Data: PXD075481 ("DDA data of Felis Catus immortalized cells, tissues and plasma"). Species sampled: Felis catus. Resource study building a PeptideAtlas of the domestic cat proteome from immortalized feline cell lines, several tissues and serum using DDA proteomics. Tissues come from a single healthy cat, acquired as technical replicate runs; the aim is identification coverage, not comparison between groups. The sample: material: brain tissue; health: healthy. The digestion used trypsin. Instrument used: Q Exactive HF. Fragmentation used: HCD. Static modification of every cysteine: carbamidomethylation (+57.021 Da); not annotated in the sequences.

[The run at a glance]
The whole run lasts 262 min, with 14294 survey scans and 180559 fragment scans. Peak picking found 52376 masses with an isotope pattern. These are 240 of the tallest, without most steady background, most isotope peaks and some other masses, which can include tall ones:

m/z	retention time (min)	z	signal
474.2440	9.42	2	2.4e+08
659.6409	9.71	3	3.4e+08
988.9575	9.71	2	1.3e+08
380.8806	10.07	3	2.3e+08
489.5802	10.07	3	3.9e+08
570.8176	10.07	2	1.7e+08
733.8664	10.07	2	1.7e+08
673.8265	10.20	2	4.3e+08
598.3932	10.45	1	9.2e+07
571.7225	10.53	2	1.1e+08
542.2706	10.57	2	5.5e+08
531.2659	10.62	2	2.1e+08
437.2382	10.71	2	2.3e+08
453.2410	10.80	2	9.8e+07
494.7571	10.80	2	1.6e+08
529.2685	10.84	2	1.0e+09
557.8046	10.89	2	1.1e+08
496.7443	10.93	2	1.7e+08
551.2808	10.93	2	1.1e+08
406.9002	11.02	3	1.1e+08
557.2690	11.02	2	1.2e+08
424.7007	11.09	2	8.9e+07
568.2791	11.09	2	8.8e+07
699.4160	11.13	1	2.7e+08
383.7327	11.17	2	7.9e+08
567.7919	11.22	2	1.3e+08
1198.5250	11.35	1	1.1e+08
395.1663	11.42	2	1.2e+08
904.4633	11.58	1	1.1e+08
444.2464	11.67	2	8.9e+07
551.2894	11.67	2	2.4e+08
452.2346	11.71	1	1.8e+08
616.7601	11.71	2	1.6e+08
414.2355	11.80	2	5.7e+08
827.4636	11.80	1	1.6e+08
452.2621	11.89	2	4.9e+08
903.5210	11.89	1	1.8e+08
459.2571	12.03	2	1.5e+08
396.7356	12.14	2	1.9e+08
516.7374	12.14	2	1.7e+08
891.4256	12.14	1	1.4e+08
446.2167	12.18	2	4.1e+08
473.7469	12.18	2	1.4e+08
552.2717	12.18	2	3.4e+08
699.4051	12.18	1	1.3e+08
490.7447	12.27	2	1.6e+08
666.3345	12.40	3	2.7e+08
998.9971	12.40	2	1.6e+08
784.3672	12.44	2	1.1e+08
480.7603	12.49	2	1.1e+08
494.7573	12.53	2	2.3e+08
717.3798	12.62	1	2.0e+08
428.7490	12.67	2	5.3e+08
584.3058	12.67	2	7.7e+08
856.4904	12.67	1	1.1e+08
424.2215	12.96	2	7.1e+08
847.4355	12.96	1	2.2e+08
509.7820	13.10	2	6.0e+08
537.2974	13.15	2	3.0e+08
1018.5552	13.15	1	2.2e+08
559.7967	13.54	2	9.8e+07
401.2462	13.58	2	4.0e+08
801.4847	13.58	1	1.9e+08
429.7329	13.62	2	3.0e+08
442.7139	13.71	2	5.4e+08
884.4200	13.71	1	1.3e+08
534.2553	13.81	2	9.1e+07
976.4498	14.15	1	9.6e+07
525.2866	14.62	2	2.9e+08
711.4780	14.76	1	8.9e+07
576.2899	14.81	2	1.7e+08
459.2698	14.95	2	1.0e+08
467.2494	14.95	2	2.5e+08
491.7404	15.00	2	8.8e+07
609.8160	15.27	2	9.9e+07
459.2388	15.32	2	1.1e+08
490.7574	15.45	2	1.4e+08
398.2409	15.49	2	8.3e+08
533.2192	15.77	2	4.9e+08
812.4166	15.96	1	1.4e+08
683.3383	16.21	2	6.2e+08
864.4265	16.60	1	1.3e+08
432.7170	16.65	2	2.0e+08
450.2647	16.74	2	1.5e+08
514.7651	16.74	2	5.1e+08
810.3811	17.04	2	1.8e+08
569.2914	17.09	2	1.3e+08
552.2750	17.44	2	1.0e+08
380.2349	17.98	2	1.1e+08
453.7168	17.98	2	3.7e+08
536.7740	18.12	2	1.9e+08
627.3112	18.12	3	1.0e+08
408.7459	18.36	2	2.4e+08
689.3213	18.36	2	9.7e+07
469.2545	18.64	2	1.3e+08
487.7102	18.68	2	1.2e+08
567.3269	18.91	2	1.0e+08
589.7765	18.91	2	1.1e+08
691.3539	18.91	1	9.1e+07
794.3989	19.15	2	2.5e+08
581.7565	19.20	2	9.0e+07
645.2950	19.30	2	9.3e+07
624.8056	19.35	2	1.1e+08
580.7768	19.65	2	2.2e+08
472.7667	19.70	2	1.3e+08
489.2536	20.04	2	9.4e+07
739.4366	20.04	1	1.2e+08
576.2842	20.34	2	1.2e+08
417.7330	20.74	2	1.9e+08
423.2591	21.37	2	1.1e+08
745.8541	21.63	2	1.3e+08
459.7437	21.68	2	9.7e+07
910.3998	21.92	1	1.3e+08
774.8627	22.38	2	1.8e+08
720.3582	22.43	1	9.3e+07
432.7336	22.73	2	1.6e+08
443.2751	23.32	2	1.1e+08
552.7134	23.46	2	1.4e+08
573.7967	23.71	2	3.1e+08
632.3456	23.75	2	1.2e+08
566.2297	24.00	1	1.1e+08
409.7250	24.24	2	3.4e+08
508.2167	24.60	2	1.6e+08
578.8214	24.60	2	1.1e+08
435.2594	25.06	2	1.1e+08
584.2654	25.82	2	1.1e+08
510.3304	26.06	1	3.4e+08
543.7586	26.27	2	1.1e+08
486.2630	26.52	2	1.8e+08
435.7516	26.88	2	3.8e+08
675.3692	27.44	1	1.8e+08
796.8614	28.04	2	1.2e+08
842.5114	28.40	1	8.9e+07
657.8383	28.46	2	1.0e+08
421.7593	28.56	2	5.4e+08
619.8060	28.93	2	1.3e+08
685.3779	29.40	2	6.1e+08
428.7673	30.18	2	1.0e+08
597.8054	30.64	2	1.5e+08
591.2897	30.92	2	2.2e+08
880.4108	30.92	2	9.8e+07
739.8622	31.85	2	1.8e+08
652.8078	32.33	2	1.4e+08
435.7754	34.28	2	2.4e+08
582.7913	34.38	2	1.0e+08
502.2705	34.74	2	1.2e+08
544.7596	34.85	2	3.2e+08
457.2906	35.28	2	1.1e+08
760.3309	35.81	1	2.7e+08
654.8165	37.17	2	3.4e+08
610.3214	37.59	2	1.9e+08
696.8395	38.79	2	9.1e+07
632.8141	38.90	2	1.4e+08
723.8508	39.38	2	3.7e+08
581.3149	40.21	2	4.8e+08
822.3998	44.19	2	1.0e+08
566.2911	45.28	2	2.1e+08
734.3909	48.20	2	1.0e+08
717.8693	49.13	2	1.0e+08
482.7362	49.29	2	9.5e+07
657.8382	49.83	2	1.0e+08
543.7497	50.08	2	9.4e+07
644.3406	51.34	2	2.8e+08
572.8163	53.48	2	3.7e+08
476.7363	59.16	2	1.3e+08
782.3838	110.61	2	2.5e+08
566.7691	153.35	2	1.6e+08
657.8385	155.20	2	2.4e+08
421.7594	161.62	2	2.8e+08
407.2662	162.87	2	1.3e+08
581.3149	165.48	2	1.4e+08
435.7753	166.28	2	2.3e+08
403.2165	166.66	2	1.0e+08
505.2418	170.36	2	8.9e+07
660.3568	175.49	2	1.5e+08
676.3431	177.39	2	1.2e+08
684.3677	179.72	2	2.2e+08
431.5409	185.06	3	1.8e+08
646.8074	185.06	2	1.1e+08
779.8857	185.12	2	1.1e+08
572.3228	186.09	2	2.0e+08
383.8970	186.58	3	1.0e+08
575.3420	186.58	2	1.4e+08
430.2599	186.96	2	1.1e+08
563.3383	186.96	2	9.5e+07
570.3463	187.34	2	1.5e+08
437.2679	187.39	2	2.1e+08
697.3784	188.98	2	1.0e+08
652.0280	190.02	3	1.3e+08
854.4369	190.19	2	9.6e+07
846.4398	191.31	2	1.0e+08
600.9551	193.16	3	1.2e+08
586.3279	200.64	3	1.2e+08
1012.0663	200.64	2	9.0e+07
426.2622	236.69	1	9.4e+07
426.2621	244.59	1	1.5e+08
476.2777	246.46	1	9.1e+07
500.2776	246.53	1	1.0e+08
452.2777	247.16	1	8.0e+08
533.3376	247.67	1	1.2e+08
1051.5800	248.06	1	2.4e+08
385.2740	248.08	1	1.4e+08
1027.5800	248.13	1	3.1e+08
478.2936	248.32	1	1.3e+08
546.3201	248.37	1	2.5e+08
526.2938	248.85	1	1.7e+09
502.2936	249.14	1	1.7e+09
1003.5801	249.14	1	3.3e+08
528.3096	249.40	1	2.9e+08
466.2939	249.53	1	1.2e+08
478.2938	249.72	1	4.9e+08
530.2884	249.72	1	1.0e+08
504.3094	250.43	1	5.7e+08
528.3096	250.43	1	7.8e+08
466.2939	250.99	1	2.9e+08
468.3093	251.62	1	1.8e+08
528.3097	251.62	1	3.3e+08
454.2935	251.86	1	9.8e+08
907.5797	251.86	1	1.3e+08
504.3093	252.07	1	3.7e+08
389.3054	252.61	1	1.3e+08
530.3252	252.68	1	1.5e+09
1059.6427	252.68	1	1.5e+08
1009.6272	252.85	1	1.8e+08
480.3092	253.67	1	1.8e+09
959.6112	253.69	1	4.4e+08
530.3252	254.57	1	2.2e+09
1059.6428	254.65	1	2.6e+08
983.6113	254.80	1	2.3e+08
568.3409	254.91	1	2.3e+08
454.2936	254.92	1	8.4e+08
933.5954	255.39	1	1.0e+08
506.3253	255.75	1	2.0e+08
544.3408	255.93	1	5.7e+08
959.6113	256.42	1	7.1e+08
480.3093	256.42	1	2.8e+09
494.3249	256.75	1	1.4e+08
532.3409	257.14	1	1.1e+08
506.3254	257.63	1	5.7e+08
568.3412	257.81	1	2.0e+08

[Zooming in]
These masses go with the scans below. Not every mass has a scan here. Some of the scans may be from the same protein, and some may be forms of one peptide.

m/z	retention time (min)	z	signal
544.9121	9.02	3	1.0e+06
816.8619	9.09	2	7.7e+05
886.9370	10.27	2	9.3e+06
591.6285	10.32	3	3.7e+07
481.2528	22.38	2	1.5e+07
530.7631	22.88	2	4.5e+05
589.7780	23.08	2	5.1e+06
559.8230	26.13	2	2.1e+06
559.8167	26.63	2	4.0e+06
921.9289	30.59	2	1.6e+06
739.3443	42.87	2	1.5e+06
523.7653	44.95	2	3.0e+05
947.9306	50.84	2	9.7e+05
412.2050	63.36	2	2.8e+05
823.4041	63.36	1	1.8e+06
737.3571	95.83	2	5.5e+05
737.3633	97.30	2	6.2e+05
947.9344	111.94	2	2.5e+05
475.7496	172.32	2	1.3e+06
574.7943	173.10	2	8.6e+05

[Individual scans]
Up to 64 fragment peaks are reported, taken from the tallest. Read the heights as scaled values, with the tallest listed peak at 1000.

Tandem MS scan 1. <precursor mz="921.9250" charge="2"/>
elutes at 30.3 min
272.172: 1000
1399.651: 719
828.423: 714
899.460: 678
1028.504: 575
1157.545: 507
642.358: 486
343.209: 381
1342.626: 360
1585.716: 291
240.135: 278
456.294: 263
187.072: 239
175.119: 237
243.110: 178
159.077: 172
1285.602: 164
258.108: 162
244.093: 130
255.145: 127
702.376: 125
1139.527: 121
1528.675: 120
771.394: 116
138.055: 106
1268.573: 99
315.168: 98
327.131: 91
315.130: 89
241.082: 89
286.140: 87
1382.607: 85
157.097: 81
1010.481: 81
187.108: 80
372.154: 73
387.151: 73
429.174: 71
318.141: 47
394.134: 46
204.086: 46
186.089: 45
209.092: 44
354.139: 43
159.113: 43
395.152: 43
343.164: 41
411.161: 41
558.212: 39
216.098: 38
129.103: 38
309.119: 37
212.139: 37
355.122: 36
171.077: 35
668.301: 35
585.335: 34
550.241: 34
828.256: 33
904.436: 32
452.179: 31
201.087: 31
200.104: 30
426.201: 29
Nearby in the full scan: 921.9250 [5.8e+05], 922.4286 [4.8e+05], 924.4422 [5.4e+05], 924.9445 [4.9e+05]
Suggested sequence: ASVGEGGQEEAGEGELAPR (prob. 0.99)
Protein: CRIB domain-containing protein (CDC42EP4, A0ABI8AHZ6)
Matched peaks:
m/z 129.103: internal VG-CO
m/z 157.097: internal VG
m/z 159.077: b2
m/z 159.113: internal SV-CO
m/z 175.119: y1
m/z 186.089: internal GQ
m/z 187.072: internal GE
m/z 187.108: internal SV
m/z 201.087: internal EA
m/z 240.135: b3-H2O
m/z 243.110: internal GGQ
m/z 244.093: internal GEG
m/z 255.145: y2-NH3
m/z 258.108: internal QE
m/z 272.172: y2
m/z 286.140: internal VGE
m/z 315.130: internal GQE
m/z 315.168: b4
m/z 343.164: internal VGEG
m/z 343.209: y3
m/z 372.154: internal EGGQ
m/z 387.151: internal QEE
m/z 426.201: b5-H2O
m/z 456.294: y4
m/z 585.335: y5
m/z 642.358: y6
m/z 668.301: b8-H2O
m/z 771.394: y7
m/z 828.423: y8
m/z 899.460: y9
m/z 1028.504: y10
m/z 1139.527: y11-H2O
m/z 1157.545: y11
m/z 1268.573: y12-NH3
m/z 1285.602: y12
m/z 1342.626: y13
m/z 1399.651: y14
m/z 1585.716: y16

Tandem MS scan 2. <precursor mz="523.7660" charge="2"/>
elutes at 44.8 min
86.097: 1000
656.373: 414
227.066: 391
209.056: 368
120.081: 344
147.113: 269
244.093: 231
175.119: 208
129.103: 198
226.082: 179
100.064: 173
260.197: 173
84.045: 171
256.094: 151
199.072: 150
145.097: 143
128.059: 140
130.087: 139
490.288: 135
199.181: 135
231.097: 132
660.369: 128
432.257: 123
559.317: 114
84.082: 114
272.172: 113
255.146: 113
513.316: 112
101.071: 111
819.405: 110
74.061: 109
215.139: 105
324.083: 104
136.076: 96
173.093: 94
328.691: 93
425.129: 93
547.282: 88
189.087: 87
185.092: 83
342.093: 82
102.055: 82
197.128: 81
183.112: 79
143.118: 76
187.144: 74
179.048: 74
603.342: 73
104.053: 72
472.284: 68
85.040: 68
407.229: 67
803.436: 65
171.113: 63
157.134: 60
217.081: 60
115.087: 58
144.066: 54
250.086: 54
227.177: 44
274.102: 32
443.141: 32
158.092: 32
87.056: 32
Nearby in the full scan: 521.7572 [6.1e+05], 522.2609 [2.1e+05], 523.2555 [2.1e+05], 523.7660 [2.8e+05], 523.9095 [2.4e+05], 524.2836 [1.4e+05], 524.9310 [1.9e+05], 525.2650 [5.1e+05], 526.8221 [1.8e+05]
Suggested sequence: ENFPSSLPR (prob. 0.99)
Protein: RAB11 binding and LisH domain, coiled-coil and HEAT repeat containing (RELCH, A0ABI7Z0H9)
Matched peaks:
m/z 84.045: imm E-H2O
m/z 86.097: imm L/I
m/z 87.056: imm N
m/z 102.055: a1
m/z 120.081: imm F
m/z 158.092: y1-NH3
m/z 175.119: y1
m/z 226.082: b2-H2O
m/z 227.066: b2-NH3
m/z 244.093: b2
m/z 255.146: y2-NH3
m/z 272.172: y2
m/z 328.691: y6(2+)
m/z 472.284: y4
m/z 559.317: y5
m/z 656.373: y6
m/z 803.436: y7

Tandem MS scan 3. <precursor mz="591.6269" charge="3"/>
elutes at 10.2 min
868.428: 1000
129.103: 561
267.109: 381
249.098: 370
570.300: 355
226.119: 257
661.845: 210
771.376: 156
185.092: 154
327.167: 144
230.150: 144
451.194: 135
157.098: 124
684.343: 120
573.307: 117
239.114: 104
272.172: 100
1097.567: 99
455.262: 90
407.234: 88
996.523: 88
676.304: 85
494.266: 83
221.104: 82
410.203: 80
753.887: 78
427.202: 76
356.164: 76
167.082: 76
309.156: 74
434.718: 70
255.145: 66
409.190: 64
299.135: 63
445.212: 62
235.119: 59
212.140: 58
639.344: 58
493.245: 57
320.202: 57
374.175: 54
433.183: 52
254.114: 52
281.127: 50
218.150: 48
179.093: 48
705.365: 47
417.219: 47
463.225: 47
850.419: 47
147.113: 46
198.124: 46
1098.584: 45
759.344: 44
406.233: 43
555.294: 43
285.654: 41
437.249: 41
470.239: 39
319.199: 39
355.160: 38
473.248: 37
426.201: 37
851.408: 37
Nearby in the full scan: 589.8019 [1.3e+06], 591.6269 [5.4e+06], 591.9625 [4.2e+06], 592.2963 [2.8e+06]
Suggested sequence: [Acetyl]-SHPSPQTKPSNPSNPR (prob. 0.99)
Protein: Peptidyl-prolyl cis-trans isomerase D (PPID, G3XEW7)
Matched peaks:
m/z 157.098: internal PS-CO
m/z 167.082: internal PS-H2O
m/z 185.092: internal PS
m/z 198.124: internal PQ-CO
m/z 212.140: internal TK-H2O
m/z 226.119: internal PQ
m/z 230.150: internal TK
m/z 235.119: internal HP
m/z 239.114: a2
m/z 249.098: b2-H2O
m/z 255.145: y2-NH3
m/z 267.109: b2
m/z 272.172: y2
m/z 281.127: internal PSN-H2O
m/z 285.654: y5(2+)
m/z 299.135: internal PSN
m/z 309.156: internal PQT-H2O
m/z 327.167: internal PQT
m/z 410.203: internal PSPQ
m/z 426.201: y8-NH3(2+)
m/z 433.183: b4-H2O
m/z 434.718: y8(2+)
m/z 451.194: b4
m/z 455.262: internal PQTK
m/z 473.248: y4
m/z 493.245: b9-NH3(2+)
m/z 570.300: y5
m/z 639.344: internal PSPQTK
m/z 661.845: y12(2+)
m/z 676.304: b6
m/z 684.343: y6
m/z 705.365: y13(2+)
m/z 753.887: y14(2+)
m/z 759.344: b7-H2O
m/z 771.376: y7
m/z 850.419: y8-H2O
m/z 851.408: y8-NH3
m/z 868.428: y8
m/z 996.523: y9
m/z 1097.567: y10

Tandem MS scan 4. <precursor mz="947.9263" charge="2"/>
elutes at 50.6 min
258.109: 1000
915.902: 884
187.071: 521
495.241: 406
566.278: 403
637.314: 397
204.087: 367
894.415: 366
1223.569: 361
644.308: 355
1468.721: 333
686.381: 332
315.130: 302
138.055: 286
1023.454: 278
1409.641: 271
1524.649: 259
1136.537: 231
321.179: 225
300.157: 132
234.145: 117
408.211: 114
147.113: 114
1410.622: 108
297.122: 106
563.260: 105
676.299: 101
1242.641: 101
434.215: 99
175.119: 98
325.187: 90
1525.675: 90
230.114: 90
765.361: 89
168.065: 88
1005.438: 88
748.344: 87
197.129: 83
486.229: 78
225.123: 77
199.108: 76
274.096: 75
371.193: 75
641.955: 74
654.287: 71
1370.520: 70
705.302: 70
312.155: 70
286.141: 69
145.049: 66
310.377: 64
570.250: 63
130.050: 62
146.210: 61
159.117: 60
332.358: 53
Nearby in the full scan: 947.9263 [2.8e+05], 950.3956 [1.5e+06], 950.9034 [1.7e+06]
Suggested sequence: AGELDGESLEEQAASSSSK (prob. 0.99)
Protein: CRIB domain-containing protein (CDC42EP4, A0ABI8AHZ6)
Matched peaks:
m/z 147.113: y1
m/z 187.071: internal GE
m/z 230.114: a3
m/z 234.145: y2
m/z 258.109: b3
m/z 286.141: internal LDG
m/z 300.157: internal GEL
m/z 321.179: y3
m/z 371.193: b4
m/z 408.211: y4
m/z 495.241: y5
m/z 566.278: y6
m/z 637.314: y7
m/z 748.344: y8-NH3
m/z 894.415: y9
m/z 1005.438: y10-H2O
m/z 1023.454: y10
m/z 1136.537: y11
m/z 1223.569: y12
m/z 1409.641: y14
m/z 1524.649: y15

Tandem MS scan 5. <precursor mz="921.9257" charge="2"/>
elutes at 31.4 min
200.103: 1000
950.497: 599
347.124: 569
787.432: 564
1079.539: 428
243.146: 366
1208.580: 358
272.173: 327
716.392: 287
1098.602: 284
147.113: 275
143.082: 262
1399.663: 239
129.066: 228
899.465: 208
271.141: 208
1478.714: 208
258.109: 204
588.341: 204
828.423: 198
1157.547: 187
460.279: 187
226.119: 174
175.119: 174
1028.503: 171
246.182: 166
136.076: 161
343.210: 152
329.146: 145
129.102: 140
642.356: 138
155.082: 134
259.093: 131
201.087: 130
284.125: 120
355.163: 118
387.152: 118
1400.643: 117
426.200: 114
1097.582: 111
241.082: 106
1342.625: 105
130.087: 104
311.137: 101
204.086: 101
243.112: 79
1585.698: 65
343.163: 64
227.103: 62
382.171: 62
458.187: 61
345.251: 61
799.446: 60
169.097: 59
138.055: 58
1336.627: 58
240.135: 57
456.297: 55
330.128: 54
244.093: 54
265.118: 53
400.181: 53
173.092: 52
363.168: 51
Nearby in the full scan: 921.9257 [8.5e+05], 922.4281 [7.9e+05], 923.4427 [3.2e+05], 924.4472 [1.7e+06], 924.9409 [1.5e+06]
The same precursor as scan 1. Recurring here: scan 1's y6, y8, y9, y10, y11, y13, y14 and y16.
Suggested sequence: ASVGEGGQEEAGEGELAPR (prob. 0.99)
Protein: CRIB domain-containing protein (CDC42EP4, A0ABI8AHZ6)
Matched peaks:
m/z 175.119: y1
m/z 240.135: b3-H2O
m/z 272.173: y2
m/z 343.210: y3
m/z 426.200: b5-H2O
m/z 456.297: y4
m/z 642.356: y6
m/z 828.423: y8
m/z 899.465: y9
m/z 1028.503: y10
m/z 1157.547: y11
m/z 1342.625: y13
m/z 1399.663: y14
m/z 1585.698: y16

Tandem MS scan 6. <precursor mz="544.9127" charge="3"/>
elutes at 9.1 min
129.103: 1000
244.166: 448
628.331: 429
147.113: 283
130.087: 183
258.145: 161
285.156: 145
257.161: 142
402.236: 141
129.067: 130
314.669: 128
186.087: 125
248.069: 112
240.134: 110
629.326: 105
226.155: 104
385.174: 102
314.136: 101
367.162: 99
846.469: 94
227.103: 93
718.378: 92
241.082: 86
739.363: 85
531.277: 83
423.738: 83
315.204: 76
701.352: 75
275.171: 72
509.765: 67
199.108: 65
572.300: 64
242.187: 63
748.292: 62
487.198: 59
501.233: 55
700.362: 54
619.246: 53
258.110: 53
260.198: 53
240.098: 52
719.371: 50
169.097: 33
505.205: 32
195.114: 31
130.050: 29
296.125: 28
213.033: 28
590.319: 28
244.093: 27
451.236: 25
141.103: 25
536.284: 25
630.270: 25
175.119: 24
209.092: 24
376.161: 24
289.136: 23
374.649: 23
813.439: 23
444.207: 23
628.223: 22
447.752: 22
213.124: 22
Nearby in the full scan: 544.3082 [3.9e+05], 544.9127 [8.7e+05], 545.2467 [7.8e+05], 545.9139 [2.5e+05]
Suggested sequence: SCKENEEQPESAPK (prob. 0.99)
Protein: Transcription elongation factor S-II protein-like 1 (TCEAL1, A0ABI7Z5J5)
Matched peaks:
m/z 129.103: y1-H2O
m/z 130.087: y1-NH3
m/z 147.113: y1
m/z 226.155: y2-H2O
m/z 244.166: y2
m/z 248.069: b2
m/z 296.125: internal PES-H2O
m/z 314.136: internal PES
m/z 314.669: y6(2+)
m/z 315.204: y3
m/z 374.649: b6(2+)
m/z 376.161: b3
m/z 385.174: internal PESA
m/z 402.236: y4
m/z 487.198: b4-H2O
m/z 501.233: internal KENE
m/z 505.205: b4
m/z 531.277: y5
m/z 619.246: b5
m/z 628.331: y6
m/z 739.363: y7-NH3
m/z 748.292: b6

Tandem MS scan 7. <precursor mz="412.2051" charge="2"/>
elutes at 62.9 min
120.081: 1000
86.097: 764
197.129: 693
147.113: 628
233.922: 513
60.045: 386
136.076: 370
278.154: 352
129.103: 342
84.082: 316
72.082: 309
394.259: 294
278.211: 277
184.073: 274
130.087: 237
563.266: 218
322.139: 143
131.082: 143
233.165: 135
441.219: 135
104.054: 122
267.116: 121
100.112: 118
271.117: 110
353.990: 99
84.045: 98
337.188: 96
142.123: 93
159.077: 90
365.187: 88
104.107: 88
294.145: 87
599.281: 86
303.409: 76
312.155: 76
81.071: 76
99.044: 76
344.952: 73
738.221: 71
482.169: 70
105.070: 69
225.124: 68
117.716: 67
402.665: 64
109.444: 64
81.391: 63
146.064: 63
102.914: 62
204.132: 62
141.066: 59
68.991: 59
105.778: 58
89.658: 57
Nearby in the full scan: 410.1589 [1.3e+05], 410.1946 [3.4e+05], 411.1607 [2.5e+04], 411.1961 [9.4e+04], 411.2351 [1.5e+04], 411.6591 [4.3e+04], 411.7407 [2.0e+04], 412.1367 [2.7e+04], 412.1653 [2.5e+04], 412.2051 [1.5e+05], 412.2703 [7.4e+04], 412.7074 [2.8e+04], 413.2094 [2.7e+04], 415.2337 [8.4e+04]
Suggested sequence: [Gln->pyro-Glu]-QLSAYMK (prob. 0.99)
Protein: AAA+ ATPase domain-containing protein (DYNC1H1, A0ABI7XU61)
Matched peaks:
m/z 60.045: imm S
m/z 84.045: a1
m/z 84.082: imm K-NH3
m/z 86.097: imm L/I
m/z 104.054: imm M
m/z 129.103: y1-H2O
m/z 130.087: y1-NH3
m/z 136.076: imm Y
m/z 147.113: y1
m/z 197.129: a2
m/z 225.124: b2
m/z 278.154: y2
m/z 294.145: b3-H2O
m/z 312.155: b3
m/z 322.139: internal SAY
m/z 365.187: b4-H2O
m/z 441.219: y3
m/z 599.281: y5

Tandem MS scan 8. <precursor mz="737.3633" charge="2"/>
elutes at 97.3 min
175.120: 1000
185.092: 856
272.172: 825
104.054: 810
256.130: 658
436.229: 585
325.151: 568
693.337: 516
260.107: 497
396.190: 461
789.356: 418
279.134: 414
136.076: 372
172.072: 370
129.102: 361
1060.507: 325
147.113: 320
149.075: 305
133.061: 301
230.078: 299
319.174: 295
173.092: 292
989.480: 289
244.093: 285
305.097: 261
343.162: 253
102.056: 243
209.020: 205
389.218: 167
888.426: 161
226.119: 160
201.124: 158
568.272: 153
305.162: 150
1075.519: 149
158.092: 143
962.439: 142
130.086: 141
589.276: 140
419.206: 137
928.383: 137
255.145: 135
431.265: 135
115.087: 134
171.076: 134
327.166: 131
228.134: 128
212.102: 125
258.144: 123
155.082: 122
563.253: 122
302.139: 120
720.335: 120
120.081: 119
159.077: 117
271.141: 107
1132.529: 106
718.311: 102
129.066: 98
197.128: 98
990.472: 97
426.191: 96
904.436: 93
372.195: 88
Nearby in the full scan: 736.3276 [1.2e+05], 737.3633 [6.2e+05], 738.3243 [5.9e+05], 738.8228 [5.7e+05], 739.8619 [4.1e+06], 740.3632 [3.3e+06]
Suggested sequence: [Acetyl]-AAASAATVAEGMEPR (prob. 0.99)
Protein: Chloride channel protein 2 (CLCN2, A0ABI7YFS7)
Matched peaks:
m/z 102.056: imm E
m/z 104.054: imm M
m/z 155.082: internal AT-H2O
m/z 158.092: y1-NH3
m/z 159.077: internal AS
m/z 173.092: internal AT
m/z 175.120: y1
m/z 185.092: b2
m/z 201.124: internal TV
m/z 228.134: a3
m/z 255.145: y2-NH3
m/z 256.130: b3
m/z 272.172: y2
m/z 325.151: b4-H2O
m/z 343.162: b4
m/z 396.190: b5-H2O
m/z 568.272: b7-H2O
m/z 589.276: y5
m/z 789.356: y7
m/z 888.426: y8
m/z 989.480: y9
m/z 1060.507: y10

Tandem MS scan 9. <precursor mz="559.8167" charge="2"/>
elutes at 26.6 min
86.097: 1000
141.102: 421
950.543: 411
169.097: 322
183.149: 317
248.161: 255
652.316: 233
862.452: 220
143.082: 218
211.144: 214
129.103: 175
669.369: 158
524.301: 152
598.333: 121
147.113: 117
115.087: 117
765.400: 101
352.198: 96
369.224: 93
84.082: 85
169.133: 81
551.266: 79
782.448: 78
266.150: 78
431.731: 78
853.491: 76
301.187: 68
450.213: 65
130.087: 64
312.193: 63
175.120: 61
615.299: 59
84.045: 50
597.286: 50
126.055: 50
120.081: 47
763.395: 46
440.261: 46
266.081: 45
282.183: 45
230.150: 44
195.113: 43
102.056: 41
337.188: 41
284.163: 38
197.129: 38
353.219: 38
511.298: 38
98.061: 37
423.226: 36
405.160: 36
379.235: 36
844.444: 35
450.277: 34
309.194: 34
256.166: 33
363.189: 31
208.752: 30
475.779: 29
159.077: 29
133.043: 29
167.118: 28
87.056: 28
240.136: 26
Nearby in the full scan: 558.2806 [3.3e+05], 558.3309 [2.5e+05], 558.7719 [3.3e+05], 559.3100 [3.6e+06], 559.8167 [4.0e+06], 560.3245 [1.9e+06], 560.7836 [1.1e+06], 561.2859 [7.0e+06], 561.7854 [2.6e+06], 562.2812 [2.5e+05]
Suggested sequence: APPALASAAPPR (prob. 0.99)
Protein: CRIB domain-containing protein (CDC42EP4, A0ABI8AHZ6)
Matched peaks:
m/z 86.097: imm L/I
m/z 141.102: a2
m/z 159.077: internal AS
m/z 167.118: internal PP-CO
m/z 169.097: b2
m/z 175.120: y1
m/z 195.113: internal PP
m/z 240.136: internal AAP
m/z 266.150: b3
m/z 282.183: internal PAL
m/z 309.194: a4
m/z 337.188: b4
m/z 352.198: y3-NH3
m/z 369.224: y3
m/z 379.235: internal PPAL
m/z 440.261: y4
m/z 450.277: b5
m/z 475.779: y10(2+)
m/z 511.298: y5
m/z 524.301: y11(2+)
m/z 598.333: y6
m/z 669.369: y7
m/z 782.448: y8
m/z 853.491: y9
m/z 950.543: y10
Likely co-fragmented peptide: AALPLTTSDTK [z=2] - b2 143.082, y1 147.113, y2 248.161, b3 256.166, b4 353.219, y3 363.189, y5 551.266, y6 652.316, y7 765.400, y8 862.452

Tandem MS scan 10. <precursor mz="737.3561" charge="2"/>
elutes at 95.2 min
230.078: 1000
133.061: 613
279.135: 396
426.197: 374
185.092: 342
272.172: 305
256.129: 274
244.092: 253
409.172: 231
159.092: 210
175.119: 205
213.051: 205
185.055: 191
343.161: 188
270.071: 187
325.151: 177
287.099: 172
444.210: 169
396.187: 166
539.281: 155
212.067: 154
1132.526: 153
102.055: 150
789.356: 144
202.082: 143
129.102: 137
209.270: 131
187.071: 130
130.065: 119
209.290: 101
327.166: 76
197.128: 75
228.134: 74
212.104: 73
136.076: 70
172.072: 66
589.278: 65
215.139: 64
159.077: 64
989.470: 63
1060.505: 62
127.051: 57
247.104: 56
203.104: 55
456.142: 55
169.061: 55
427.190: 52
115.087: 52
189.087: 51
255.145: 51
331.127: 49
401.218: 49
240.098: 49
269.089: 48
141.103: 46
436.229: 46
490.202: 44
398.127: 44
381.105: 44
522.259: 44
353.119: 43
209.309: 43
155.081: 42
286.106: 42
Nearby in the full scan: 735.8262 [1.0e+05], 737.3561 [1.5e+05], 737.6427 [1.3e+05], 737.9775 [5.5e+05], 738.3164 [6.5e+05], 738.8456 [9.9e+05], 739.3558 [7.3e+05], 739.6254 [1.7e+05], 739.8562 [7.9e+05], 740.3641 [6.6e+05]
The same precursor as scan 8, but 2 min earlier. Shared peaks include scan 8's b3, b4, y1, y2, y5, y7, y9 and y10.
Suggested sequence: [Acetyl]-AAASAATVAEGMEPR (prob. 0.99)
Protein: Chloride channel protein 2 (CLCN2, A0ABI7YFS7)
Matched peaks:
m/z 102.055: imm E
m/z 175.119: y1
m/z 185.092: b2
m/z 228.134: a3
m/z 255.145: y2-NH3
m/z 256.129: b3
m/z 272.172: y2
m/z 325.151: b4-H2O
m/z 343.161: b4
m/z 396.187: b5-H2O
m/z 401.218: y3
m/z 589.278: y5
m/z 789.356: y7
m/z 989.470: y9
m/z 1060.505: y10

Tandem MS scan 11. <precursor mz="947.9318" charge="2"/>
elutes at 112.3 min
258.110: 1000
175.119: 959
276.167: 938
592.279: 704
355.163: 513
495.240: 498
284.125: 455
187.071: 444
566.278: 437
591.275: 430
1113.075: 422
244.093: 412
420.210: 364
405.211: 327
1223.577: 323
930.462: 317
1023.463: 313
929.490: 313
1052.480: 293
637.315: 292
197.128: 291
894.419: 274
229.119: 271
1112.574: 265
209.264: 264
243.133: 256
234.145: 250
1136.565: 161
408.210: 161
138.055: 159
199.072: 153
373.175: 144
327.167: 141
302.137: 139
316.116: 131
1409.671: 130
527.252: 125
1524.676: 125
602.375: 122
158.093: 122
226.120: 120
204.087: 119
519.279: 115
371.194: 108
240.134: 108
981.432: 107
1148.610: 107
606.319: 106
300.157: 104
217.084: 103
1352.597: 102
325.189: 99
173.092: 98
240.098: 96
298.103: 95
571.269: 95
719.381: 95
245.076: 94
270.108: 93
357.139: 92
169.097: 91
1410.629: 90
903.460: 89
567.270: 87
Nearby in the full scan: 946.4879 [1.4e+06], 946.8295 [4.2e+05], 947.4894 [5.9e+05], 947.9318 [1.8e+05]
The same precursor as scan 4, but 62 min later. Recurring here: that scan's y4, y5, y6, y7, y9, y10, y12 and y15.
Suggested sequence: AGELDGESLEEQAASSSSK (prob. 0.99)
Protein: CRIB domain-containing protein (CDC42EP4, A0ABI8AHZ6)
Matched peaks:
m/z 234.145: y2
m/z 240.098: b3-H2O
m/z 258.110: b3
m/z 300.157: internal GEL
m/z 371.194: b4
m/z 408.210: y4
m/z 495.240: y5
m/z 566.278: y6
m/z 637.315: y7
m/z 894.419: y9
m/z 1023.463: y10
m/z 1223.577: y12
m/z 1524.676: y15

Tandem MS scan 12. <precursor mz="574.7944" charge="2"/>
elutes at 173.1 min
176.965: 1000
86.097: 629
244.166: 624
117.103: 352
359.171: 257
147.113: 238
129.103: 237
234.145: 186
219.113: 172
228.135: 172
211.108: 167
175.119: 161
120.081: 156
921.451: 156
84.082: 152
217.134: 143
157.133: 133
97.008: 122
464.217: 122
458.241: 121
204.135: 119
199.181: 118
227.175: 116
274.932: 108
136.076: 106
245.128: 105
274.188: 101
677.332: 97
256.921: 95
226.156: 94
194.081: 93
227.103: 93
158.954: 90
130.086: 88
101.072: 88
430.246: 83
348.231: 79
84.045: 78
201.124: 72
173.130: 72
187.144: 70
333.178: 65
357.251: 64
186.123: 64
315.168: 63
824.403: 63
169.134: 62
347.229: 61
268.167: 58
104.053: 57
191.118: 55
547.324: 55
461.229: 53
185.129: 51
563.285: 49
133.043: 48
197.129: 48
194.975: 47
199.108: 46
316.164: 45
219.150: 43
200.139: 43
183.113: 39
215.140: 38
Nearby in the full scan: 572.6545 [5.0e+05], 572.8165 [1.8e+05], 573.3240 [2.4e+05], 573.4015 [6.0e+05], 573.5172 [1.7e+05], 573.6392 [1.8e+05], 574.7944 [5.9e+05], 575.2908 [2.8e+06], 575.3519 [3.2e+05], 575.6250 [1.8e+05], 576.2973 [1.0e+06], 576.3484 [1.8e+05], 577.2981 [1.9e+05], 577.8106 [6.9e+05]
Suggested sequence: VQPFNVMEGK (prob. 0.99)
Protein: Lysosome-associated membrane glycoprotein 2 (LAMP2, A0ABI7VVB5)
Matched peaks:
m/z 84.045: imm E-H2O
m/z 84.082: imm K-NH3
m/z 101.072: imm Q
m/z 104.053: imm M
m/z 120.081: imm F
m/z 129.103: y1-H2O
m/z 130.086: y1-NH3
m/z 147.113: y1
m/z 186.123: y2-H2O
m/z 200.139: a2
m/z 204.135: y2
m/z 211.108: b2-NH3
m/z 228.135: b2
m/z 315.168: y3-H2O
m/z 333.178: y3
m/z 359.171: internal PFN
m/z 458.241: internal PFNV
m/z 461.229: y8(2+)
m/z 464.217: y4
m/z 563.285: y5
m/z 677.332: y6
m/z 824.403: y7
m/z 921.451: y8

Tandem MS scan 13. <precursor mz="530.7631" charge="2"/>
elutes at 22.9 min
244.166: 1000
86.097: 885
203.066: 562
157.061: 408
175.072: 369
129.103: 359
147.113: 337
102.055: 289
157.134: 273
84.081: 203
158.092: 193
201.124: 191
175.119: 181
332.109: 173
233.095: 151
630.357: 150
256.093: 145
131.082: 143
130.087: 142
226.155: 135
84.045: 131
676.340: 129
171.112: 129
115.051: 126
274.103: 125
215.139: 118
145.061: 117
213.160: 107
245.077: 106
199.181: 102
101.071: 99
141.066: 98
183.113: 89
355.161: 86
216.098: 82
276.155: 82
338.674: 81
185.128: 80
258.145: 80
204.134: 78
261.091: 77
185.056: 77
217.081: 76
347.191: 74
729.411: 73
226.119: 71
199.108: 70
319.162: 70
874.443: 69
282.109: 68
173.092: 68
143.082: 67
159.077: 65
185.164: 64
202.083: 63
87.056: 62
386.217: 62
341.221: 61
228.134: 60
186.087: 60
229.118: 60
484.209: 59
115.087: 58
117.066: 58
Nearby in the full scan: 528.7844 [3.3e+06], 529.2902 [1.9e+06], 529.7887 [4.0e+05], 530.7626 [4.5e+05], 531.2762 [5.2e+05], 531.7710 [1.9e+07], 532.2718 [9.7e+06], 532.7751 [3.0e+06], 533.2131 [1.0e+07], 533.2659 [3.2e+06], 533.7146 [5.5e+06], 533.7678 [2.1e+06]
Suggested sequence: SDEVDSAIPK (prob. 0.99)
Protein: RAB11 binding and LisH domain, coiled-coil and HEAT repeat containing (RELCH, A0ABI7Z0H9)
Matched peaks:
m/z 84.045: imm E-H2O
m/z 84.081: imm K-NH3
m/z 86.097: imm L/I
m/z 102.055: imm E
m/z 129.103: y1-H2O
m/z 130.087: y1-NH3
m/z 147.113: y1
m/z 175.072: a2
m/z 185.056: b2-H2O
m/z 203.066: b2
m/z 226.155: y2-H2O
m/z 244.166: y2
m/z 256.093: internal DSA-H2O
m/z 274.103: internal DSA
m/z 332.109: b3
m/z 729.411: y7

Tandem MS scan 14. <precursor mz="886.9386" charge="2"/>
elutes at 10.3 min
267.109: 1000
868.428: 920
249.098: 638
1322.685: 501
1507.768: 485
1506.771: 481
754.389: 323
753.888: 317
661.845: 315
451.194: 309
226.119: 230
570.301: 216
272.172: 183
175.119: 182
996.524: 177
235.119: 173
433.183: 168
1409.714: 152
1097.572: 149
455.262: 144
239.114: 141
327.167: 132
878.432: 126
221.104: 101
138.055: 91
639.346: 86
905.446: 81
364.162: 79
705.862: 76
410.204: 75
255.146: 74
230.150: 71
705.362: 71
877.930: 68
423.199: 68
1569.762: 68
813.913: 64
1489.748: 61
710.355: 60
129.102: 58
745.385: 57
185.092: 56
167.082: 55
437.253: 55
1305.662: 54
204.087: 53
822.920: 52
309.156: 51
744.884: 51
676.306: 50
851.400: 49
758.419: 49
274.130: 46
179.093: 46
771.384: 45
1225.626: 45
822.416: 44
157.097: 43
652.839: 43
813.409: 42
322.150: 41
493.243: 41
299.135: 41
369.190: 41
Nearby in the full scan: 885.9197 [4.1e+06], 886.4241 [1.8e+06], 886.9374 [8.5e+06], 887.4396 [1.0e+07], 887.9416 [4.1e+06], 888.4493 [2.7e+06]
Same neutral mass as scan 3, in a different charge state and at about the same time. Shared peaks include that scan's y2, y5, y8, y9, y10, y12(2+), y13(2+) and y14(2+).
Suggested sequence: [Acetyl]-SHPSPQTKPSNPSNPR (prob. 0.99)
Protein: Peptidyl-prolyl cis-trans isomerase D (PPID, G3XEW7)
Matched peaks:
m/z 157.097: internal PS-CO
m/z 167.082: internal PS-H2O
m/z 175.119: y1
m/z 185.092: internal PS
m/z 226.119: internal PQ
m/z 230.150: internal TK
m/z 235.119: internal HP
m/z 239.114: a2
m/z 249.098: b2-H2O
m/z 255.146: y2-NH3
m/z 267.109: b2
m/z 272.172: y2
m/z 299.135: internal PSN
m/z 309.156: internal PQT-H2O
m/z 322.150: internal HPS
m/z 327.167: internal PQT
m/z 364.162: b3
m/z 369.190: y3-NH3
m/z 410.204: internal PSPQ
m/z 423.199: a4
m/z 433.183: b4-H2O
m/z 451.194: b4
m/z 455.262: internal PQTK
m/z 493.243: b9-NH3(2+)
m/z 570.301: y5
m/z 639.346: internal PSPQTK
m/z 652.839: y12-H2O(2+)
m/z 661.845: y12(2+)
m/z 676.306: b6
m/z 705.362: y13(2+)
m/z 705.862: y13(2+) isotope
m/z 744.884: y14-H2O(2+)
m/z 745.385: y14-H2O(2+) isotope
m/z 753.888: y14(2+)
m/z 754.389: y14(2+) isotope
m/z 813.409: y15-H2O(2+)
m/z 813.913: y15-H2O(2+) isotope
m/z 822.416: y15(2+)
m/z 822.920: y15(2+) isotope
m/z 851.400: y8-NH3
m/z 868.428: y8
m/z 877.930: p-H2O(2+)
m/z 878.432: p-NH3(2+)
m/z 905.446: b8
m/z 996.524: y9
m/z 1097.572: y10
m/z 1225.626: y11
m/z 1305.662: y12-NH3
m/z 1322.685: y12
m/z 1409.714: y13
m/z 1489.748: y14-NH3
m/z 1506.771: y14
m/z 1507.768: y14 isotope

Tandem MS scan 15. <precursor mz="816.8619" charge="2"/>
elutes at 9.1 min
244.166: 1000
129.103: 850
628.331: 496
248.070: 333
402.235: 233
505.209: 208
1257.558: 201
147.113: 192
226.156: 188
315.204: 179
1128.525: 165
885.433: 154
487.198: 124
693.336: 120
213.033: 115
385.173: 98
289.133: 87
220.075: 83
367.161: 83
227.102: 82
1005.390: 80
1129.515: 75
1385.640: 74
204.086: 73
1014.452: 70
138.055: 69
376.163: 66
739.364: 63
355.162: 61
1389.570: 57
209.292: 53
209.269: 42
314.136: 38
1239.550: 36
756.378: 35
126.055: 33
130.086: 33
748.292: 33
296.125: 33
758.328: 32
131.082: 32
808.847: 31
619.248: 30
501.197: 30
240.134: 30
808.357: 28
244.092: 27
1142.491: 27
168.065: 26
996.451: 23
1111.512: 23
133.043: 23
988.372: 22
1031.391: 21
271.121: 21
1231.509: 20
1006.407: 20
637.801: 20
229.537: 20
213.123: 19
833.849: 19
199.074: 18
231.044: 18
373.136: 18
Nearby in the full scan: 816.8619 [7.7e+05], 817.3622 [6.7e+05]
Same neutral mass as scan 6, in a different charge state and at about the same time. Recurring here: that scan's b4, b5, b6, y1, y2, y3, y4 and y6.
Suggested sequence: SCKENEEQPESAPK (prob. 0.99)
Protein: Transcription elongation factor S-II protein-like 1 (TCEAL1, A0ABI7Z5J5)
Matched peaks:
m/z 129.103: y1-H2O
m/z 130.086: y1-NH3
m/z 133.043: imm C(cam)
m/z 147.113: y1
m/z 220.075: a2
m/z 226.156: y2-H2O
m/z 227.102: internal PE
m/z 244.092: internal EN
m/z 244.166: y2
m/z 248.070: b2
m/z 289.133: internal CK
m/z 296.125: internal PES-H2O
m/z 314.136: internal PES
m/z 315.204: y3
m/z 355.162: internal EQP
m/z 373.136: internal ENE
m/z 376.163: b3
m/z 385.173: internal PESA
m/z 402.235: y4
m/z 487.198: b4-H2O
m/z 501.197: internal NEEQ
m/z 505.209: b4
m/z 619.248: b5
m/z 628.331: y6
m/z 693.336: y12(2+)
m/z 739.364: y7-NH3
m/z 748.292: b6
m/z 756.378: y7
m/z 808.357: p-NH3(2+)
m/z 885.433: y8
m/z 988.372: b8-NH3
m/z 996.451: y9-H2O
m/z 1005.390: b8
m/z 1111.512: y10-NH3
m/z 1128.525: y10
m/z 1231.509: b10
m/z 1239.550: y11-H2O
m/z 1257.558: y11
m/z 1385.640: y12
m/z 1389.570: b12

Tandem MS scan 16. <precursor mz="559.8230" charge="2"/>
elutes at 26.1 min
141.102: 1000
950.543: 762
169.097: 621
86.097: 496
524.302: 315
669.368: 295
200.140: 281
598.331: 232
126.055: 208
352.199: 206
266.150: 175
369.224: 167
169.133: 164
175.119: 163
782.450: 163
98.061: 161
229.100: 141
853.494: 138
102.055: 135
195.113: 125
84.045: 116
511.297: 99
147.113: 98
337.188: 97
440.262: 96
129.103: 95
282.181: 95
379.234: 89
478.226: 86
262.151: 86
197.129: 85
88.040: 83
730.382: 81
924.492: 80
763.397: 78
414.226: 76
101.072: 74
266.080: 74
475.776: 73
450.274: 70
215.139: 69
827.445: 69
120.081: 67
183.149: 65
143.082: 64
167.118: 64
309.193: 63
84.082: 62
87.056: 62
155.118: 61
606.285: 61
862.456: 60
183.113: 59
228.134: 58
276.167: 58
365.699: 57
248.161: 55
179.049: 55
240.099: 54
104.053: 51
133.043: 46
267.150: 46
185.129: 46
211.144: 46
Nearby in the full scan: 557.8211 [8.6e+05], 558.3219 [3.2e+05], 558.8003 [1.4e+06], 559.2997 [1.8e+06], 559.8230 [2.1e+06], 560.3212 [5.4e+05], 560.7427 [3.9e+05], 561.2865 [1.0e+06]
The same precursor as scan 9. The peaks in common include that scan's y5, y6, y7, y8, y9, y10, y10(2+) and y11(2+).
Suggested sequence: APPALASAAPPR (prob. 0.99)
Protein: CRIB domain-containing protein (CDC42EP4, A0ABI8AHZ6)
Matched peaks:
m/z 86.097: imm L/I
m/z 141.102: a2
m/z 143.082: internal AA
m/z 167.118: internal PP-CO
m/z 169.097: b2
m/z 175.119: y1
m/z 185.129: internal AL
m/z 195.113: internal PP
m/z 266.150: b3
m/z 282.181: internal PAL
m/z 309.193: a4
m/z 337.188: b4
m/z 352.199: y3-NH3
m/z 369.224: y3
m/z 379.234: internal PPAL
m/z 440.262: y4
m/z 450.274: b5
m/z 475.776: y10(2+)
m/z 511.297: y5
m/z 524.302: y11(2+)
m/z 598.331: y6
m/z 669.368: y7
m/z 782.450: y8
m/z 853.494: y9
m/z 950.543: y10

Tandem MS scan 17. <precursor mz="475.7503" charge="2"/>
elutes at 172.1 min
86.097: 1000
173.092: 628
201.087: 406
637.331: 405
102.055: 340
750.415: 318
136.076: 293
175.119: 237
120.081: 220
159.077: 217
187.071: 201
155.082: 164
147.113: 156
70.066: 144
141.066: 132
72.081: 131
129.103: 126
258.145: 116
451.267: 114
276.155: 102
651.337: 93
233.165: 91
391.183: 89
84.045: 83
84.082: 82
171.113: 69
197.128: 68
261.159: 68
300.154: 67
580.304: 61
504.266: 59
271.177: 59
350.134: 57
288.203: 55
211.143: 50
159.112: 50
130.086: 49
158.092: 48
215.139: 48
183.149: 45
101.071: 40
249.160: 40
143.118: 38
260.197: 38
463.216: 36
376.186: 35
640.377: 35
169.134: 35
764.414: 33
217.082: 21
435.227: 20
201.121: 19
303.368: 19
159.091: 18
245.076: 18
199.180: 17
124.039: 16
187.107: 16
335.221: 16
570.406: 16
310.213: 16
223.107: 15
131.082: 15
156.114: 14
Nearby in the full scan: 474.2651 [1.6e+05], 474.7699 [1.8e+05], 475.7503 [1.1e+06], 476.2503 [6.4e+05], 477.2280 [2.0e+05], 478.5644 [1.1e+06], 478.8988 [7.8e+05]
Suggested sequence: AELGEYIR (prob. 0.95)
Protein: AAA+ ATPase domain-containing protein (DYNC1H1, A0ABI7XU61)
Matched peaks:
m/z 84.045: imm E-H2O
m/z 86.097: imm L/I
m/z 102.055: imm E
m/z 136.076: imm Y
m/z 143.118: internal LG-CO
m/z 158.092: y1-NH3
m/z 159.077: internal GE-CO
m/z 171.113: internal LG
m/z 173.092: a2
m/z 175.119: y1
m/z 187.071: internal GE
m/z 201.087: b2
m/z 271.177: y2-NH3
m/z 288.203: y2
m/z 300.154: internal ELG
m/z 350.134: internal GEY
m/z 451.267: y3
m/z 463.216: internal LGEY
m/z 580.304: y4
m/z 637.331: y5
m/z 750.415: y6

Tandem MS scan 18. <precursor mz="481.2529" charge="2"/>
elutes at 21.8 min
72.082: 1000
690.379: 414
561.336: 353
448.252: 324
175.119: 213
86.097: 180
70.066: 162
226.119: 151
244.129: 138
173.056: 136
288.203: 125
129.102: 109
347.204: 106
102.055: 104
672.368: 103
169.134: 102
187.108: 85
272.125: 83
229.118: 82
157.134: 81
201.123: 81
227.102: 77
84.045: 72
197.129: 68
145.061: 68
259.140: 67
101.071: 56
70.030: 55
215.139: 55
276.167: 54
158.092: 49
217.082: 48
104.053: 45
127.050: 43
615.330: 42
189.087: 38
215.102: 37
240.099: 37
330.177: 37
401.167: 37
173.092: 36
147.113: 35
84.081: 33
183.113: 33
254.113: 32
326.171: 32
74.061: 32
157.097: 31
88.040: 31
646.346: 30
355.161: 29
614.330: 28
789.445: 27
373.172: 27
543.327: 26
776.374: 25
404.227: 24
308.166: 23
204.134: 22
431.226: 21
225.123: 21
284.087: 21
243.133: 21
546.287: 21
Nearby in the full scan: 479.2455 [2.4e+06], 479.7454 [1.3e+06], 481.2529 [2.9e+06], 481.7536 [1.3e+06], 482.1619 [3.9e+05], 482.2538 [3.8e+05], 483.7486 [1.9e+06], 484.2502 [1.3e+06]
Suggested sequence: SEVVDLDGK (prob. 0.55); or EIDGVATTR (prob. 0.10)
The fragments do not clearly separate these candidates.
Protein: Contactin-associated protein-like 4 (CNTNAP4, A0ABI7W8E5), if the peptide is right
Matched peaks, assuming the first:
m/z 72.082: imm V
m/z 84.045: imm E-H2O
m/z 84.081: imm K-NH3
m/z 86.097: imm L/I
m/z 88.040: imm D
m/z 102.055: imm E
m/z 129.102: y1-H2O
m/z 147.113: y1
m/z 187.108: y2-NH3
m/z 189.087: a2
m/z 204.134: y2
m/z 217.082: b2
m/z 401.167: internal DLDG
m/z 646.346: y6

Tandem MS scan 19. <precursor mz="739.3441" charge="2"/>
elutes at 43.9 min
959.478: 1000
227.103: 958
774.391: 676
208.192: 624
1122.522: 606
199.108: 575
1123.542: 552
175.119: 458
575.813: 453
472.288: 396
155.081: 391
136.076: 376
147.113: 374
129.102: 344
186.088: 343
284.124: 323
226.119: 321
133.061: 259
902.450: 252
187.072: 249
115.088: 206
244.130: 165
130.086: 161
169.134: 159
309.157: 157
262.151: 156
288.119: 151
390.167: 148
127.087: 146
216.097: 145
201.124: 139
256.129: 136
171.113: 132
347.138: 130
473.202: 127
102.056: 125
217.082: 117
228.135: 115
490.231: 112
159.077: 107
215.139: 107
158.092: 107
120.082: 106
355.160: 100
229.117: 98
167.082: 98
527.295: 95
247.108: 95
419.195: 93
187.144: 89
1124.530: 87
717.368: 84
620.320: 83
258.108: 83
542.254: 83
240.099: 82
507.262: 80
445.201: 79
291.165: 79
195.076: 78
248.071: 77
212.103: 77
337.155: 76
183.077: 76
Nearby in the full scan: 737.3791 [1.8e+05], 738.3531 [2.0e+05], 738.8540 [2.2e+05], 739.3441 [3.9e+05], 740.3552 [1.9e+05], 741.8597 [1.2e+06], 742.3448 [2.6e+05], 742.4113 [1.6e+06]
Suggested sequence: unknown

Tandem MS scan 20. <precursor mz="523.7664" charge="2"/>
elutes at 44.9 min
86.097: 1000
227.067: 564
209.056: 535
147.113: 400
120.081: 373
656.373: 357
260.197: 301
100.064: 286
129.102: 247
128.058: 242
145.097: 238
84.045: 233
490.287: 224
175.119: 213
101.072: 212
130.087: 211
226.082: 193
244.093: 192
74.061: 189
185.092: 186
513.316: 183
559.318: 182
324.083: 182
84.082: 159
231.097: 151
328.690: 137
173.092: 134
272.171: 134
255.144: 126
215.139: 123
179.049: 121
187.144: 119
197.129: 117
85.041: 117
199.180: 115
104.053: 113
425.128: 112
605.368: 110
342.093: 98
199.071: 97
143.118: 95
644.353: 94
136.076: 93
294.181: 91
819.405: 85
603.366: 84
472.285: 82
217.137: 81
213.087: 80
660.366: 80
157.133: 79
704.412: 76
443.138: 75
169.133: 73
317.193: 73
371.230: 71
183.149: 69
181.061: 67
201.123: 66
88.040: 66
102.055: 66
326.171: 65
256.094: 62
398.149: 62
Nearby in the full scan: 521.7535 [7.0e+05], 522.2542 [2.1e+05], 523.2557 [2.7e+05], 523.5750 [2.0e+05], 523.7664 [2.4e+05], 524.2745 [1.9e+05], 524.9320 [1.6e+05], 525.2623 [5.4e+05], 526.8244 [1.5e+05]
The same precursor as scan 2 and at about the same time. Shared peaks include scan 2's b2, y1, y2, y4, y5, y6 and y6(2+).
Suggested sequence: ENFPSSLPR (prob. 0.99)
Protein: RAB11 binding and LisH domain, coiled-coil and HEAT repeat containing (RELCH, A0ABI7Z0H9)
Matched peaks:
m/z 84.045: imm E-H2O
m/z 86.097: imm L/I
m/z 102.055: a1
m/z 120.081: imm F
m/z 175.119: y1
m/z 226.082: b2-H2O
m/z 227.067: b2-NH3
m/z 244.093: b2
m/z 255.144: y2-NH3
m/z 272.171: y2
m/z 328.690: y6(2+)
m/z 472.285: y4
m/z 559.318: y5
m/z 656.373: y6

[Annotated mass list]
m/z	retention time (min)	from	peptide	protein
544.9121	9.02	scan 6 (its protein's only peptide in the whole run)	SCKENEEQPESAPK	TCEAL1 (rests on one peptide)
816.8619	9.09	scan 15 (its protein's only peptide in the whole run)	SCKENEEQPESAPK	TCEAL1 (rests on one peptide)
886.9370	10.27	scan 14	[Acetyl]-SHPSPQTKPSNPSNPR	PPID
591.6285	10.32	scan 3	[Acetyl]-SHPSPQTKPSNPSNPR	PPID
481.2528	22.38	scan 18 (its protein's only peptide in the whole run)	SEVVDLDGK (uncertain)	CNTNAP4, if the peptide is right (rests on one peptide)
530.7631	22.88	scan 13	SDEVDSAIPK	RELCH
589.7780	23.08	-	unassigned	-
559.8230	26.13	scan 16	APPALASAAPPR	CDC42EP4
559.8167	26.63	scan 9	APPALASAAPPR	CDC42EP4
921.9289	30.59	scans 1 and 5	ASVGEGGQEEAGEGELAPR	CDC42EP4
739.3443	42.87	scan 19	unassigned	-
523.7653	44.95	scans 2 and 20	ENFPSSLPR	RELCH
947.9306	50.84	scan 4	AGELDGESLEEQAASSSSK	CDC42EP4
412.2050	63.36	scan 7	[Gln->pyro-Glu]-QLSAYMK	DYNC1H1
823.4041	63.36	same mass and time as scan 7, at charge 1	[Gln->pyro-Glu]-QLSAYMK	DYNC1H1
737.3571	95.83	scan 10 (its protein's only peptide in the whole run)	[Acetyl]-AAASAATVAEGMEPR	CLCN2 (rests on one peptide)
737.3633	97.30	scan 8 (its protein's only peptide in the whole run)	[Acetyl]-AAASAATVAEGMEPR	CLCN2 (rests on one peptide)
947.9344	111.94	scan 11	AGELDGESLEEQAASSSSK	CDC42EP4
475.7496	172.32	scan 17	AELGEYIR	DYNC1H1
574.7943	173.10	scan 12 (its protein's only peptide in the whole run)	VQPFNVMEGK	LAMP2 (rests on one peptide)

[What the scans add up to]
- Scans 1, 4, 5, 9, 11 and 16: 3 peptides of CRIB domain-containing protein (CDC42EP4, A0ABI8AHZ6). These scans cover residues 57-75, 147-165 and 251-262 of its 349 residues.
- Scans 2, 13 and 20: 2 peptides of RAB11 binding and LisH domain, coiled-coil and HEAT repeat containing (RELCH, A0ABI7Z0H9). These scans cover residues 439-457 of its 1222 residues.
- Scans 7 and 17: 2 peptides of AAA+ ATPase domain-containing protein (DYNC1H1, A0ABI7XU61). These scans cover residues 657-663 and 2512-2519 of its 4447 residues.